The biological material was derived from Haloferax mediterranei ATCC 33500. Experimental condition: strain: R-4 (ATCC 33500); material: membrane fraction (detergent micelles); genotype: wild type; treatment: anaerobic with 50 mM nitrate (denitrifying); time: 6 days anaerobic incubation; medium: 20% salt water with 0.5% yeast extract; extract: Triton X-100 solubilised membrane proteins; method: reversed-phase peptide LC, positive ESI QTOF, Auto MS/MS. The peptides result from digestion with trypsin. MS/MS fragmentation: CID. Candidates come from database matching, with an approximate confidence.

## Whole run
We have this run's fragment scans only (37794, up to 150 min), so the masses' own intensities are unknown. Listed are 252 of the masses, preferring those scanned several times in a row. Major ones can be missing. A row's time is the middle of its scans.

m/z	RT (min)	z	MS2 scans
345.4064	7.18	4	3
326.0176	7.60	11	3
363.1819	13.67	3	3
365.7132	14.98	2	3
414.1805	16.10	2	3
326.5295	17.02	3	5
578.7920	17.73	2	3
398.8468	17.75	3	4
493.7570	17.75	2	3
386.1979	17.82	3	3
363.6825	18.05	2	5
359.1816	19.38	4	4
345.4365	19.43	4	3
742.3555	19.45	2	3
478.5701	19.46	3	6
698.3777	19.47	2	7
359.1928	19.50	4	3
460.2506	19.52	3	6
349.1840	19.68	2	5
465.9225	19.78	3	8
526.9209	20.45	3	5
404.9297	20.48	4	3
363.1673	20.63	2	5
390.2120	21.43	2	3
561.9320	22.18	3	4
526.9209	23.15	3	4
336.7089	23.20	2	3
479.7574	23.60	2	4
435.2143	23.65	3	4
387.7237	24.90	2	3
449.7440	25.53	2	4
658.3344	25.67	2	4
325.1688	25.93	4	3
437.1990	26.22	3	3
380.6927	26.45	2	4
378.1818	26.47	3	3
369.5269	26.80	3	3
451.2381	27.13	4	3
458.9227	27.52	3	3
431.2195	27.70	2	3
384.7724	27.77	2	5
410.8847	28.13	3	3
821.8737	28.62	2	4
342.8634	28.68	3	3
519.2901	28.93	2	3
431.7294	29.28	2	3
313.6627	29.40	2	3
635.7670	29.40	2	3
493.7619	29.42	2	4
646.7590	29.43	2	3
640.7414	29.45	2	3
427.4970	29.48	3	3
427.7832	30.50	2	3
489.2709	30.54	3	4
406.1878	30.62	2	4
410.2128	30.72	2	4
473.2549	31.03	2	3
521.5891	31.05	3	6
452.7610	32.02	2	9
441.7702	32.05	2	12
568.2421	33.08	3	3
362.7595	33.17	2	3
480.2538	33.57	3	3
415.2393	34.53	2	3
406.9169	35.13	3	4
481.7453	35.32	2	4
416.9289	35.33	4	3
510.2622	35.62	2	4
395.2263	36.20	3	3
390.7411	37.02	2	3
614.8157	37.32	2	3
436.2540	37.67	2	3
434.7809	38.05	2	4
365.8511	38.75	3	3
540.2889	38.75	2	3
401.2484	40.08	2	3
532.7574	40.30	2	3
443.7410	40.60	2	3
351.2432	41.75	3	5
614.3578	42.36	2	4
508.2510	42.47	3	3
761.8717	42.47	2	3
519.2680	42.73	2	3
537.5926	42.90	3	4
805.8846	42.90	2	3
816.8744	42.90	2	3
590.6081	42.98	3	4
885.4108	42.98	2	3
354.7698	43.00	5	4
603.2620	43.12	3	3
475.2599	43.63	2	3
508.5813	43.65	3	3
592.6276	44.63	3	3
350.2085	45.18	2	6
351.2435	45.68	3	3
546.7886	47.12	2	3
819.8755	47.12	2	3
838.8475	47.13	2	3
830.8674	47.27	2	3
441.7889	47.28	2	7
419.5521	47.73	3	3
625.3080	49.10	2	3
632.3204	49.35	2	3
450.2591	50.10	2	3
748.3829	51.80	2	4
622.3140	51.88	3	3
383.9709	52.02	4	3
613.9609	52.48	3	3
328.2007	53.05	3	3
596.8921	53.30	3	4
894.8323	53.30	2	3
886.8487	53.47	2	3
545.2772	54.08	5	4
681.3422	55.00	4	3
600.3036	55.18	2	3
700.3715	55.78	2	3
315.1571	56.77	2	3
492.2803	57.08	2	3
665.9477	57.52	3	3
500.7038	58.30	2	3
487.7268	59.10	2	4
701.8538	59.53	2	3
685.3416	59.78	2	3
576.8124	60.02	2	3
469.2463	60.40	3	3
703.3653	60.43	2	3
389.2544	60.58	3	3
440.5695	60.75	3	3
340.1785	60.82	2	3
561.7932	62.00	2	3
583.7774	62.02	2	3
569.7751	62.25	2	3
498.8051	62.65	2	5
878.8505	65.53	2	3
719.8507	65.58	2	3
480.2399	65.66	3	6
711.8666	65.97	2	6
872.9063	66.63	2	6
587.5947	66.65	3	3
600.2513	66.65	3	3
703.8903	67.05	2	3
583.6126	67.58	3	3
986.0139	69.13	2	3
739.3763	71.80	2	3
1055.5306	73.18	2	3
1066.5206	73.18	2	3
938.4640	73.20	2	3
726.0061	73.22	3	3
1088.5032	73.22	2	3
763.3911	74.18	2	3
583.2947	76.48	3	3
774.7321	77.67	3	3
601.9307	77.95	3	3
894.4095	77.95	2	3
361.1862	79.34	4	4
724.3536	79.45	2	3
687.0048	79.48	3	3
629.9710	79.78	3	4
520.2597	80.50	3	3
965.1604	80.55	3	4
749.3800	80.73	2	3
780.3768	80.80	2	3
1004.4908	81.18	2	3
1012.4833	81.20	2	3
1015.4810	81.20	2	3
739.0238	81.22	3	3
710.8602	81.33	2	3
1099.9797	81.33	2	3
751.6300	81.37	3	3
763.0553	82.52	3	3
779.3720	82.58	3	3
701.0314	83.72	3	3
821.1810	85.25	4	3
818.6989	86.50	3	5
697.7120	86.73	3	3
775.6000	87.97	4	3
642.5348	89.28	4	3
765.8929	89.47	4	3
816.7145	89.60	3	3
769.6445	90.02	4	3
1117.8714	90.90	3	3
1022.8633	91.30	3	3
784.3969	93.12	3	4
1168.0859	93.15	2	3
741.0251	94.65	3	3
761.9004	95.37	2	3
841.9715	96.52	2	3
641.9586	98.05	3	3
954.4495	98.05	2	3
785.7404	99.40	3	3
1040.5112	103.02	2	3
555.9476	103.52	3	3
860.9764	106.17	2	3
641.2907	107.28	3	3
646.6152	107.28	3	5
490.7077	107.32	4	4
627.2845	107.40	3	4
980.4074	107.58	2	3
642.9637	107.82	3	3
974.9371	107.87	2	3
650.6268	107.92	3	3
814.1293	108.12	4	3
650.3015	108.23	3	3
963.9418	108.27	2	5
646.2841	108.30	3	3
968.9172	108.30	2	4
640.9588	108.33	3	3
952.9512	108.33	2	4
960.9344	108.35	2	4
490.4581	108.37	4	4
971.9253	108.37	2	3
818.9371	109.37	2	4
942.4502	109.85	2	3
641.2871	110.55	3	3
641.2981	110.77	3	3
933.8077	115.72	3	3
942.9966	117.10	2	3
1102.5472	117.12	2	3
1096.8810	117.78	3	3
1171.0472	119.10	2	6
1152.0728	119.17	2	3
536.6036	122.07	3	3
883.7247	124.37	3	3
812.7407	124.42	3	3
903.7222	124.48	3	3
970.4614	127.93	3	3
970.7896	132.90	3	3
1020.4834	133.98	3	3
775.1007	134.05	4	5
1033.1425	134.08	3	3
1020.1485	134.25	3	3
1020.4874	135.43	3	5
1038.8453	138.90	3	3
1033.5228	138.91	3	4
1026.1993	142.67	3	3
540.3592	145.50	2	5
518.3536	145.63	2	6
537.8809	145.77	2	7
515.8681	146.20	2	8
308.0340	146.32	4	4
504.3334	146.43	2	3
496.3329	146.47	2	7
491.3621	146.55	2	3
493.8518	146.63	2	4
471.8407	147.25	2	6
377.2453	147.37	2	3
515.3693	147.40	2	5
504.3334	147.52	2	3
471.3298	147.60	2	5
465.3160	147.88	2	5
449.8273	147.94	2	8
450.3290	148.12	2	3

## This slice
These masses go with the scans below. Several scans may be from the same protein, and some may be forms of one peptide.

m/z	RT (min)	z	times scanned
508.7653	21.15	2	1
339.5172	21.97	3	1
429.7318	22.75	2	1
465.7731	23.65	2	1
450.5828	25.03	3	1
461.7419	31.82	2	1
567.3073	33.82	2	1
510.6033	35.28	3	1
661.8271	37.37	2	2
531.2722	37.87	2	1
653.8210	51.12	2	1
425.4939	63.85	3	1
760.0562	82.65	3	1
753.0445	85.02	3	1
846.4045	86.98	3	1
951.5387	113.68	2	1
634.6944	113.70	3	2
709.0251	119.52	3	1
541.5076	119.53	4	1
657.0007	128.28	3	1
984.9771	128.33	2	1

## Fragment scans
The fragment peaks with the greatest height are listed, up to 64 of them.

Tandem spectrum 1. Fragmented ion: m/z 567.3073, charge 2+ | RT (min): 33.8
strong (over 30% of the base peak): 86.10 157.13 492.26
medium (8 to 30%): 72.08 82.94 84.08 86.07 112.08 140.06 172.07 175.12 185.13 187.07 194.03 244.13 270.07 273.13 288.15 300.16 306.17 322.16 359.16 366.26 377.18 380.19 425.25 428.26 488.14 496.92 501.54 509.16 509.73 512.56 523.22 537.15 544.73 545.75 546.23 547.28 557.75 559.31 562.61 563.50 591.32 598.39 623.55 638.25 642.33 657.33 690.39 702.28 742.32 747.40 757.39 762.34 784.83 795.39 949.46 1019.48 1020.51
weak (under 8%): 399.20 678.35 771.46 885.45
Explained peaks:
immonium V 72.08
immonium L/I 86.10
immonium R-NH3 112.08
a2+ 157.13
y1+ 175.12
b2+ 185.13
b3+ 300.16
y2+ 322.16
y4-CH4SO+ 428.26
y4+ 492.26
y5+ 591.32
b7+ 642.33
y6+ 690.39
y7+ 747.40
y9+ 949.46
y10+ 1020.51
Leading candidate: IADSGVVAVM[Oxidation]R - 99%
Source protein: 2-dehydro-3-deoxyphosphogluconate aldolase (kdgA1, I3R356)

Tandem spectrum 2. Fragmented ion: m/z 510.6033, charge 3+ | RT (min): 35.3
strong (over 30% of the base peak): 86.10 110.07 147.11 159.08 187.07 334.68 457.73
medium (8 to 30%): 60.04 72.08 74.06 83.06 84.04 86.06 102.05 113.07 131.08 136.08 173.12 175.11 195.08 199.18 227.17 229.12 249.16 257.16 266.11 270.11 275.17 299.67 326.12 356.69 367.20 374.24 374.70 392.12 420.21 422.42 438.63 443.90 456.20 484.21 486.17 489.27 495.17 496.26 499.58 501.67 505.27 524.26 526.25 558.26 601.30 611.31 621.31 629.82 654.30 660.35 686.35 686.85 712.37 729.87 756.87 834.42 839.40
Explained peaks:
immonium S 60.04
immonium V 72.08
y1++ 74.06
immonium Q-NH3 84.04
immonium L/I 86.10
immonium H 110.07
a2+ 131.08
y1+ 147.11
b2+ 159.08
y2-H2O+ 257.16
y2+ 275.17
y3+ 374.24
y11+++ 420.21
y4+ 489.27
y9-NH3++ 524.26
y10++ 601.30
y11-NH3++ 621.31
y11++ 629.82
y12++ 686.35
y12++ 13C 686.85
y13++ 729.87
y7+ 834.42
Leading candidate: ASLGHMVSSK[Carbamyl]DVQK - 85%
Source protein: Proteasome subunit beta (psmB, I3R519)

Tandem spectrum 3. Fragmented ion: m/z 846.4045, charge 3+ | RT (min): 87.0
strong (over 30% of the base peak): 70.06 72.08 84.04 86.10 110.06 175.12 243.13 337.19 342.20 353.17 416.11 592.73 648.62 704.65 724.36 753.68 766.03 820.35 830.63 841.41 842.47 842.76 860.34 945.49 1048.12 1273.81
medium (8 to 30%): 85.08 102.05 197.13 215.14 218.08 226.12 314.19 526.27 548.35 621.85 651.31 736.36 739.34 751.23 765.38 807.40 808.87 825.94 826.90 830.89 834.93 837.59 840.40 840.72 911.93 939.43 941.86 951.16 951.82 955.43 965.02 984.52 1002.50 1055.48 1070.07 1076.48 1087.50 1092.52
Explained peaks: none made
Leading candidate: not identified

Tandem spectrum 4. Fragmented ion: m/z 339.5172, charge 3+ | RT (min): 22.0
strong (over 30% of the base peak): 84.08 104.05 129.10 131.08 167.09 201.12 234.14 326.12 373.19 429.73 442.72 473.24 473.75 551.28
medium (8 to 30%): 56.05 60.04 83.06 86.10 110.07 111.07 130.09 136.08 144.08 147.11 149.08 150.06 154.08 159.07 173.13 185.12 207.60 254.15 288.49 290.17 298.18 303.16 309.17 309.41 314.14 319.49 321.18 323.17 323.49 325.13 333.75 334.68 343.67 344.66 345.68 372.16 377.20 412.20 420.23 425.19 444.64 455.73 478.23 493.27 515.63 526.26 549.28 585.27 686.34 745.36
Compared with scan 2, the neutral mass is about 513.26 Da lighter. The peaks in common include scan 2's b2+ and y1+. Moved by the same mass, divided by the ion's charge: scan 2's y11++ to 373.19 (y7++ here), y12++ to 429.73 (y8++ here), y13++ to 473.24 (y9++ here).
Explained peaks:
immonium K-NH3 84.08
immonium L/I 86.10
immonium M 104.05
immonium H 110.07
y1-H2O+ 129.10
y1-NH3+ 130.09
a2+ 131.08
y1+ 147.11
b2+ 159.07
y2+ 234.14
b3-H2O+ 254.15
y3-H2O+ 303.16
y3+ 321.18
y7++ 373.19
int(GHMV) 425.19
y8++ 429.73
y9++ 473.24
y9++ 13C 473.75
y5+ 551.28
y7+ 745.36
Leading candidate: ASLGHMVSSK - 90%
Source protein: Proteasome subunit beta (psmB, I3R519)

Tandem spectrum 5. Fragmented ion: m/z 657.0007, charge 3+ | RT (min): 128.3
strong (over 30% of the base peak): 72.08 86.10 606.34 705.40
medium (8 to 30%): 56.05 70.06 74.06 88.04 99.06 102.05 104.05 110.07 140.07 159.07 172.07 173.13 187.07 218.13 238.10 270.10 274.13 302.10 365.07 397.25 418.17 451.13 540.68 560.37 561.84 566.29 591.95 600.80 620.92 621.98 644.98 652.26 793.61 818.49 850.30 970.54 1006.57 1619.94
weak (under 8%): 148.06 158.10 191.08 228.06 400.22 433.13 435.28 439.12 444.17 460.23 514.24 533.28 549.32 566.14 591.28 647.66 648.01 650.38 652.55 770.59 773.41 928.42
Explained peaks:
immonium V 72.08
immonium T 74.06
immonium L/I 86.10
immonium D 88.04
immonium M 104.05
a2+ 159.07
b2+ 187.07
b3+ 302.10
int(QALS) 400.22
b4+ 433.13
y3+ 435.28
y4+ 549.32
y5+ 606.34
y6+ 705.40
y7+ 818.49
b8+ 850.30
y9+ 1006.57
Leading candidate: GEDMSMQALSTLVGNFLR - 90%
Source protein: Proteasome subunit beta (psmB, I3R519)

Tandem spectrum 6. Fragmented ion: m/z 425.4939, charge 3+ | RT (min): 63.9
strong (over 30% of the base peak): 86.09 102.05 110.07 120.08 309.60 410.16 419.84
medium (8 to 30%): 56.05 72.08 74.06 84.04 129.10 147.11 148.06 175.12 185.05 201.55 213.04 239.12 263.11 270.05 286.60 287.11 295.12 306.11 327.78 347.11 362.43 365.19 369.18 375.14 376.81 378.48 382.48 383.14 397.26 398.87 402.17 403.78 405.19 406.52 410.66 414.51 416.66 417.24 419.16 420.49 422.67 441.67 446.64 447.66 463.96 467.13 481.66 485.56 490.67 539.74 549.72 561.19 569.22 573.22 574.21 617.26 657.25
Explained peaks: none made
Leading candidate: none found

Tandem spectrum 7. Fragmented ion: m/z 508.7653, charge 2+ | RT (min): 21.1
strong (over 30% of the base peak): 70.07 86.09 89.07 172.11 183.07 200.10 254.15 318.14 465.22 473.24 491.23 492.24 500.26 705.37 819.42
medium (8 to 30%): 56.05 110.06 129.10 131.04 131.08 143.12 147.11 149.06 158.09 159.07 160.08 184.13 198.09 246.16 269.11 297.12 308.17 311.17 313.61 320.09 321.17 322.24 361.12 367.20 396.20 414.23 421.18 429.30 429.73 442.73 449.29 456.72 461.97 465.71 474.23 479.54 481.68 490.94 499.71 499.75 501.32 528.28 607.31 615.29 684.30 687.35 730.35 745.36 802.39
Same neutral mass as scan 4, in a different charge state. Recurring here: scan 4's y1+, y3+, y7+, y8++ and y9++.
Explained peaks:
immonium L/I 86.09
y1-H2O+ 129.10
y1+ 147.11
b3-H2O+ 254.15
b4-H2O+ 311.17
y3+ 321.17
y8++ 429.73
y9++ 473.24
precursor-H2O++ 499.75
y7+ 745.36
Leading candidate: ASLGHMVSSK - 99%
Source protein: Proteasome subunit beta (psmB, I3R519)

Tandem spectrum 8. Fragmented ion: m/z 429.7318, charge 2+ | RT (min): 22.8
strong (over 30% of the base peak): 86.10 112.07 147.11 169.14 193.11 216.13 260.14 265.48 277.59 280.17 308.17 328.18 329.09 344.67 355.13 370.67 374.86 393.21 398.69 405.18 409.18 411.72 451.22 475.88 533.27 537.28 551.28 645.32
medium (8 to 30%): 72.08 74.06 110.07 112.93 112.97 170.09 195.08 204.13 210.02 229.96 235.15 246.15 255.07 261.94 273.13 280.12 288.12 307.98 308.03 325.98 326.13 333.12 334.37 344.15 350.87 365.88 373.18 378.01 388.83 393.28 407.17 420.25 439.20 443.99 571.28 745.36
Compared with scan 4, the neutral mass is about 158.08 Da lighter. Shared peaks include scan 4's y1+, y5+, y7+ and y7++.
Explained peaks:
immonium V 72.08
immonium L/I 86.10
immonium H 110.07
y1+ 147.11
y2-H2O+ 216.13
a3+ 280.17
b3+ 308.17
y6++ 344.67
y7++ 373.18
y4+ 420.25
b4+ 439.20
y5-H2O+ 533.27
y5+ 551.28
y7+ 745.36
Leading candidate: LGHMVSSK - 95%
Source protein: Proteasome subunit beta (psmB, I3R519)

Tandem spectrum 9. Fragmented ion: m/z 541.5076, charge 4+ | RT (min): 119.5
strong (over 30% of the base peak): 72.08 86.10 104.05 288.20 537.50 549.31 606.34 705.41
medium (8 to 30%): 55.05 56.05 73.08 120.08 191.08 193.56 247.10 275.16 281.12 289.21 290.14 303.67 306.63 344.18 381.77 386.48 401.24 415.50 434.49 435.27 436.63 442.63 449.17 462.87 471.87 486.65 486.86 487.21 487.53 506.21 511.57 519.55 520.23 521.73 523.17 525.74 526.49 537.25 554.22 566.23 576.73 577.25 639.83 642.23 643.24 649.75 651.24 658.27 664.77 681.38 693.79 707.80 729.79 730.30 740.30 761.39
Explained peaks: none made
Leading candidate: not identified

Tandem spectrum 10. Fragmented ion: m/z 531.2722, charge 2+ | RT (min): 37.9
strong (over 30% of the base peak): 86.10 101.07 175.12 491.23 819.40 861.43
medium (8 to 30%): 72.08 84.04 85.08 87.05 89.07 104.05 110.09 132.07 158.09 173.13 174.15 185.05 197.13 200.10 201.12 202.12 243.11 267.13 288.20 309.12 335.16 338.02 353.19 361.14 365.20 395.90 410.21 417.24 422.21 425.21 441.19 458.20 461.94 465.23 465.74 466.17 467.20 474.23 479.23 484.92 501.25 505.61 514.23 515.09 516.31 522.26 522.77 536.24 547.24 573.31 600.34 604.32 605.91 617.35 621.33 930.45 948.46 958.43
Explained peaks:
immonium V 72.08
immonium E-H2O 84.04
immonium L/I 86.10
y1-NH3+ 158.09
a2+ 173.13
y1+ 175.12
b2+ 201.12
y2+ 288.20
y6-NH3++ 365.20
y3+ 417.24
y7-H2O++ 422.21
y4+ 516.31
precursor-H2O++ 522.26
precursor-NH3++ 522.77
y5-NH3+ 600.34
y5+ 617.35
y7+ 861.43
y8-H2O+ 930.45
y8+ 948.46
Leading candidate: LSDETVELR - 90%
Source protein: Endonuclease (nuc, I3R4T8)

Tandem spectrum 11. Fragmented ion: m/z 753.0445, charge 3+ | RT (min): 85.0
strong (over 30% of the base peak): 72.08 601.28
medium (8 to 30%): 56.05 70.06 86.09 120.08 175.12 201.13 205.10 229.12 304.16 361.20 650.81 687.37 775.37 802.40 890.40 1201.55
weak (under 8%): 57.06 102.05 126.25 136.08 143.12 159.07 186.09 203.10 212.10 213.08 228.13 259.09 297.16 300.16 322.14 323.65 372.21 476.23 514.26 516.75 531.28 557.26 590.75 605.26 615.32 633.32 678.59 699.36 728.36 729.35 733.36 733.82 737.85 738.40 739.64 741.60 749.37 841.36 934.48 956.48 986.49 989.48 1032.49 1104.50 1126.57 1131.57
Explained peaks:
immonium V 72.08
immonium L/I 86.09
y1+ 175.12
a2+ 201.13
b2+ 229.12
b3+ 300.16
y4-NH3+ 514.26
y9++ 516.75
y4+ 531.28
y6+ 687.37
y13-NH3++ 699.36
b8+ 729.35
y7+ 802.40
b10+ 956.48
y9+ 1032.49
b12+ 1126.57
y10+ 1131.57
Leading candidate: DLASGN[Deamidated]GINIAVVTEDGVDIQR - 60%; alternatively DLASGNGIN[Deamidated]IAVVTEDGVDIQR - 25%
Source protein: Proteasome subunit beta (psmB, I3R519)

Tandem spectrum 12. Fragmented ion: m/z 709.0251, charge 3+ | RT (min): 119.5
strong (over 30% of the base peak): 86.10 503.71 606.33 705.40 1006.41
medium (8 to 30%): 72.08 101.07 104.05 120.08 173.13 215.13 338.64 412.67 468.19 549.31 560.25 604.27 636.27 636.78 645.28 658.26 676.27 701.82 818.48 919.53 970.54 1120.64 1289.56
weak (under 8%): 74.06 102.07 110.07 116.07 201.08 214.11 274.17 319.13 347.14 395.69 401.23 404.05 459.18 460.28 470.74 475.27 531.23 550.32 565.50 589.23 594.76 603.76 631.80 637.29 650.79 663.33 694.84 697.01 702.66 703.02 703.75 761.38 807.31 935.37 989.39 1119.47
Compared with scan 5, this peptide measures about 156.07 Da heavier. Shared peaks include scan 5's y4+, y5+, y6+ and y7+.
Explained peaks:
immonium V 72.08
immonium L/I 86.10
immonium Q 101.07
immonium M 104.05
immonium F 120.08
b6++ 338.64
y7-NH3++ 401.23
b8-H2O++ 459.18
y8++ 460.28
b8++ 468.19
b9++ 503.71
y4+ 549.31
b10++ 560.25
b5+ 589.23
b11-H2O++ 594.76
b11++ 603.76
y5+ 606.33
b12-H2O++ 645.28
b6-H2O+ 658.26
b6+ 676.27
b13-H2O++ 701.82
precursor-H2O+++ 703.02
y6+ 705.40
b7+ 807.31
y7+ 818.48
y8+ 919.53
b8+ 935.37
b9-NH3+ 989.39
b9+ 1006.41
b10+ 1119.47
b12-H2O+ 1289.56
Leading candidate: RGEDMSMQALSTLVGNFLR - 99%
Source protein: Proteasome subunit beta (psmB, I3R519)

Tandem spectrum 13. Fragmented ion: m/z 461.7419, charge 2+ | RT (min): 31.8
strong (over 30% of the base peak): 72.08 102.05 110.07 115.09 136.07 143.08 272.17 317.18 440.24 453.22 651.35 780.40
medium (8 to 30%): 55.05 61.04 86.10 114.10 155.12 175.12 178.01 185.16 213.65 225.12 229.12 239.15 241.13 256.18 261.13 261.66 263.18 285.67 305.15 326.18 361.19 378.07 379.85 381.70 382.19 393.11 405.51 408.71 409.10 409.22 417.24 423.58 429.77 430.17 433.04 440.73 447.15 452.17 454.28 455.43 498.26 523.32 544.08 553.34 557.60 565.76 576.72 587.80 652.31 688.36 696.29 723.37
Explained peaks:
immonium V 72.08
immonium L/I 86.10
immonium E 102.05
immonium H 110.07
a1+ 115.09
b1+ 143.08
y1+ 175.12
y4++ 261.66
y2+ 272.17
y5-H2O++ 317.18
y5++ 326.18
y6-H2O++ 381.70
y6-NH3++ 382.19
y3+ 409.22
precursor-NH3++ 453.22
y5+ 651.35
y6+ 780.40
Leading candidate: [Carbamyl]-VEEIHPR - 90%
Source protein: Proteasome subunit beta (psmB, I3R519)

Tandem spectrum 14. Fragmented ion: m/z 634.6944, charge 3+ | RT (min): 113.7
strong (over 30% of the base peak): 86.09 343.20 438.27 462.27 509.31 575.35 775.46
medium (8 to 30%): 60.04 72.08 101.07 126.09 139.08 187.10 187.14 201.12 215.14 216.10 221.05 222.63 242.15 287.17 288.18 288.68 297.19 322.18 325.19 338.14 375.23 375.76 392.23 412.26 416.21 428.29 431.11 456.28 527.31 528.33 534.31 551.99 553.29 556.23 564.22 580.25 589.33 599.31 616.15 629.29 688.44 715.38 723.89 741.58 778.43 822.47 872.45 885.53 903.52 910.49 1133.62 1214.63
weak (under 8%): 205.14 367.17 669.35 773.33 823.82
Explained peaks:
immonium S 60.04
immonium V 72.08
immonium L/I 86.09
a2+ 101.07
int(SL) 201.12
int(LT) 215.14
int(QS) 216.10
y4-H2O++ 222.63
b3+ 242.15
y5++ 288.18
b4-H2O+ 325.19
b4+ 343.20
y3+ 375.23
b5-H2O+ 438.27
b5+ 456.28
y4+ 462.27
b6-H2O+ 509.31
b6+ 527.31
y5+ 575.35
y6+ 688.44
y15-NH3++ 715.38
y15++ 723.89
y7+ 775.46
y8-H2O+ 885.53
y8+ 903.52
b11-H2O+ 910.49
b14+ 1214.63
Leading candidate: GALTIAGSVSAAQSLISSLR - 99%
Source protein: Proteasome subunit beta (psmB, I3R519)

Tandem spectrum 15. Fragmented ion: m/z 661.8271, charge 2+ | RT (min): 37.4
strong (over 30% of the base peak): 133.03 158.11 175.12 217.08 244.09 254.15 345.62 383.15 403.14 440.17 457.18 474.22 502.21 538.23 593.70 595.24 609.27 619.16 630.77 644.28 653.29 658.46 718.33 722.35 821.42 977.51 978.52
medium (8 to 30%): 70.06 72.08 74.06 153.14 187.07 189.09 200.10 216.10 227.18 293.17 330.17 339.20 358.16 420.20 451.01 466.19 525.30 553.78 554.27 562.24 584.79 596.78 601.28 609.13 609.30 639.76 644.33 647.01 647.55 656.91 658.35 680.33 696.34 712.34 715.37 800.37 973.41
Explained peaks:
immonium V 72.08
a1+ 74.06
y1+ 175.12
b2+ 217.08
b4+ 403.14
a5+ 474.22
b5+ 502.21
y4+ 538.23
y10++ 553.78
b6+ 601.28
y5+ 609.27
b7-H2O+ 696.34
y6+ 722.35
y7+ 821.42
y9+ 977.51
y9+ 13C 978.52
Leading candidate: TDEGVVLATDM[Oxidation]R - 90%
Source protein: Proteasome subunit beta (psmB, I3R519)

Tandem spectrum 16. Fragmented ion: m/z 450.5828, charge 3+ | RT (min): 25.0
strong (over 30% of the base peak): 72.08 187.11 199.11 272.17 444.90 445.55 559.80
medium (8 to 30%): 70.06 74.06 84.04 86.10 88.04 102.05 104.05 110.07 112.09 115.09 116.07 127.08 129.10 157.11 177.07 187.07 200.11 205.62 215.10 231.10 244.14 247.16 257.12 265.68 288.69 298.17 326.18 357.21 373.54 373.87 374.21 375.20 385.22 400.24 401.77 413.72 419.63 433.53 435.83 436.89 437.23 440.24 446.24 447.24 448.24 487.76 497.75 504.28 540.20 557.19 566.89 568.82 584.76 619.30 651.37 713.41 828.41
Explained peaks:
immonium P 70.06
immonium V 72.08
immonium E-H2O 84.04
immonium L/I 86.10
a1+ 88.04
immonium H 110.07
immonium R-NH3 112.09
y1-H2O+ 157.11
a2+ 187.11
b2+ 215.10
y2+ 272.17
y5++ 326.18
y7++ 440.24
precursor-NH3+++ 444.90
y8++ 504.28
y9-NH3++ 559.80
y5+ 651.37
b7+ 828.41
Leading candidate: DVQKVEEIHPR - 90%
Source protein: Proteasome subunit beta (psmB, I3R519)

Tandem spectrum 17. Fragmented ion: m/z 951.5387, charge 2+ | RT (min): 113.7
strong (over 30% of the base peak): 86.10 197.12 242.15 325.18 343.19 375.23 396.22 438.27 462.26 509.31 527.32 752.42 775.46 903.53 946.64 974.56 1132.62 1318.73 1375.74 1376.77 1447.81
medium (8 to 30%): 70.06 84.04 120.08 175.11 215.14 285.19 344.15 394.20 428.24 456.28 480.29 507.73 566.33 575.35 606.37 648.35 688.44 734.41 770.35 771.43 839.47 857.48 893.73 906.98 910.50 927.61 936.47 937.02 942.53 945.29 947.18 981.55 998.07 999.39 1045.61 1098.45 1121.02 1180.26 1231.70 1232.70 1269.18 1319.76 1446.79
Same neutral mass as scan 14, in a different charge state and at about the same time. The peaks in common include scan 14's b5+, b6+, y3+, y4+, y5+, y6+, y7+ and y8+.
Explained peaks:
immonium Q-NH3 84.04
immonium L/I 86.10
int(LT) 215.14
b3+ 242.15
b4-H2O+ 325.18
b4+ 343.19
y3+ 375.23
b5-H2O+ 438.27
b5+ 456.28
y4+ 462.26
b6-H2O+ 509.31
b6+ 527.32
b7-H2O+ 566.33
y5+ 575.35
y6+ 688.44
b9-H2O+ 752.42
y16-H2O++ 771.43
y7+ 775.46
b10-H2O+ 839.47
b10+ 857.48
y8+ 903.53
b11-H2O+ 910.50
precursor-H2O++ 942.53
y9+ 974.56
b12-H2O+ 981.55
y10+ 1045.61
y11+ 1132.62
y12+ 1231.70
y12+ 13C 1232.70
y13+ 1318.73
y14+ 1375.74
y15+ 1446.79
y15+ 13C 1447.81
Leading candidate: GALTIAGSVSAAQSLISSLR - 99%
Source protein: Proteasome subunit beta (psmB, I3R519)

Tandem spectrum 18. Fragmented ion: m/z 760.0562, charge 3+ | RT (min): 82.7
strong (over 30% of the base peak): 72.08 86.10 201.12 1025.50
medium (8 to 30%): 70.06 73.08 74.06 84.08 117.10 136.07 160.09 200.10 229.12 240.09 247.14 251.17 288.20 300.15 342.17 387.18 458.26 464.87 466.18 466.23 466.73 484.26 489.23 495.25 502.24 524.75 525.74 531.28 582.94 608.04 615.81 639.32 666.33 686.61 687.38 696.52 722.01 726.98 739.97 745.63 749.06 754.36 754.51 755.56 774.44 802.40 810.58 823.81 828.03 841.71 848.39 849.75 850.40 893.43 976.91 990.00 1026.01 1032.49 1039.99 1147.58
Explained peaks: none made
Leading candidate: unknown

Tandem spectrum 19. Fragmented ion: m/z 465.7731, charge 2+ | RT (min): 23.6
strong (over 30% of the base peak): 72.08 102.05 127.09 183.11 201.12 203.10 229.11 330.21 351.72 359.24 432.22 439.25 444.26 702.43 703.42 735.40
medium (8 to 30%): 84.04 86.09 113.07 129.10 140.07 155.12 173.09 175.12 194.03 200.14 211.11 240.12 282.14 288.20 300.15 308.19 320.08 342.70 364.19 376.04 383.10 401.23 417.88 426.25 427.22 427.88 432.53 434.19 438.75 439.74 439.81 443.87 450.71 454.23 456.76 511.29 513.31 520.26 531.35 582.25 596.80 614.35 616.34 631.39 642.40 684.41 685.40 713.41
Explained peaks:
immonium V 72.08
immonium L/I 86.09
a1+ 102.05
y1+ 175.12
a2+ 201.12
b2-H2O+ 211.11
b2+ 229.11
b3-H2O+ 282.14
y2+ 288.20
y6++ 351.72
y3+ 359.24
y4-NH3+ 513.31
y5-NH3+ 614.35
y5+ 631.39
y6-H2O+ 684.41
y6-NH3+ 685.40
y6+ 702.43
Leading candidate: EVATK[Carbamyl]AIR - 90%
Source protein: Proteasome subunit beta (psmB, I3R519)

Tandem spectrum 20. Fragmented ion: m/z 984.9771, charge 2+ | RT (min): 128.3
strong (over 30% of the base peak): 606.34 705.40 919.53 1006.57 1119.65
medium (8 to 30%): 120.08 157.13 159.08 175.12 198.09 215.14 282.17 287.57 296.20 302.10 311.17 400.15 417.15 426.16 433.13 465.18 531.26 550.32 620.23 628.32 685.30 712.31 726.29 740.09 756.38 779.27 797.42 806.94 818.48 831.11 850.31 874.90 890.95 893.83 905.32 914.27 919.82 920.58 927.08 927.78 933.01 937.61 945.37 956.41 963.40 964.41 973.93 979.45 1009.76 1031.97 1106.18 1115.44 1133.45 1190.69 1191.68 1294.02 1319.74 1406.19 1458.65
Same neutral mass as scan 5, at another charge and at about the same time. The peaks in common include scan 5's b3+, b4+, b8+, y5+, y6+, y7+ and y9+.
Explained peaks:
a2+ 159.08
y1+ 175.12
b3+ 302.10
b4+ 433.13
y5+ 606.34
y6+ 705.40
b7+ 779.27
y7+ 818.48
b8+ 850.31
y8+ 919.53
b9-H2O+ 945.37
b9+ 963.40
y9+ 1006.57
y10+ 1119.65
b11-H2O+ 1133.45
y11+ 1190.69
Leading candidate: GEDMSMQALSTLVGNFLR - 99%
Source protein: Proteasome subunit beta (psmB, I3R519)

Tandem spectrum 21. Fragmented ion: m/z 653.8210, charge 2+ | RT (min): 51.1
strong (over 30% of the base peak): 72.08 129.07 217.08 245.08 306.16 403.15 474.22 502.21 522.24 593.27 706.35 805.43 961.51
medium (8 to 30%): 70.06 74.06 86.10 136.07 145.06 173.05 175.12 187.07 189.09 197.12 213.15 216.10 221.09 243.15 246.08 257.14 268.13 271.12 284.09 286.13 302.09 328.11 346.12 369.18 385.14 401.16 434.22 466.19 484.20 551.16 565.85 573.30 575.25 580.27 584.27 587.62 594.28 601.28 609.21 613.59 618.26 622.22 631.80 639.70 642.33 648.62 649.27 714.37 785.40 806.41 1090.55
Against scan 15, this peptide measures about 16.01 Da lighter. The peaks in common include that scan's b2+, b4+, b5+, b6+ and y1+. Moved by the same mass: scan 15's y5+ to 593.27, y9+ to 961.51.
Explained peaks:
immonium V 72.08
immonium T 74.06
immonium L/I 86.10
y1+ 175.12
int(EG) 187.07
a2+ 189.09
b2+ 217.08
int(DE) 245.08
y2+ 306.16
b3-H2O+ 328.11
b3+ 346.12
b4-H2O+ 385.14
int(DEGV) 401.16
b4+ 403.15
a5+ 474.22
b5-H2O+ 484.20
b5+ 502.21
y4+ 522.24
y5+ 593.27
y11-H2O++ 594.28
b6+ 601.28
y6+ 706.35
b7+ 714.37
b8+ 785.40
y7+ 805.43
y9+ 961.51
y10+ 1090.55
Leading candidate: TDEGVVLATDMR - 99%
Source protein: Proteasome subunit beta (psmB, I3R519)

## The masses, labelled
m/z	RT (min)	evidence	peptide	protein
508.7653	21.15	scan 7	ASLGHMVSSK	psmB
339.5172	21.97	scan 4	ASLGHMVSSK	psmB
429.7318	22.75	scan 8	LGHMVSSK	psmB
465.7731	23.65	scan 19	EVATK[Carbamyl]AIR	psmB
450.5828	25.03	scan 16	DVQKVEEIHPR	psmB
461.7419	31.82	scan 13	[Carbamyl]-VEEIHPR	psmB
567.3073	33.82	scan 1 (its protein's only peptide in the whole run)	IADSGVVAVM[Oxidation]R	kdgA1 (rests on one peptide)
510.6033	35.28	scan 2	ASLGHMVSSK[Carbamyl]DVQK	psmB
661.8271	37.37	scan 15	TDEGVVLATDM[Oxidation]R	psmB
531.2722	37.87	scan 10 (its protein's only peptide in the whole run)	LSDETVELR	nuc (rests on one peptide)
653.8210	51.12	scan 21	TDEGVVLATDMR	psmB
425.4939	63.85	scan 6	unassigned	-
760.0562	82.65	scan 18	unassigned	-
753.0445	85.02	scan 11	DLASGN[Deamidated]GINIAVVTEDGVDIQR (site uncertain)	psmB
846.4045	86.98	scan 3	unassigned	-
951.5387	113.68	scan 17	GALTIAGSVSAAQSLISSLR	psmB
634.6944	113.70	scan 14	GALTIAGSVSAAQSLISSLR	psmB
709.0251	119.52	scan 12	RGEDMSMQALSTLVGNFLR	psmB
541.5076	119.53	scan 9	unassigned	-
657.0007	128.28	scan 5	GEDMSMQALSTLVGNFLR	psmB
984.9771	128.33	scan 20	GEDMSMQALSTLVGNFLR	psmB

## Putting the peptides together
- Scans 2, 4, 5, 7, 8, 11, 12, 13, 14, 15, 16, 17, 19, 20 and 21: 11 peptides of Proteasome subunit beta (psmB, I3R519). These scans cover residues 57-109, 119-137, 201-208 and 214-235 of its 245 residues.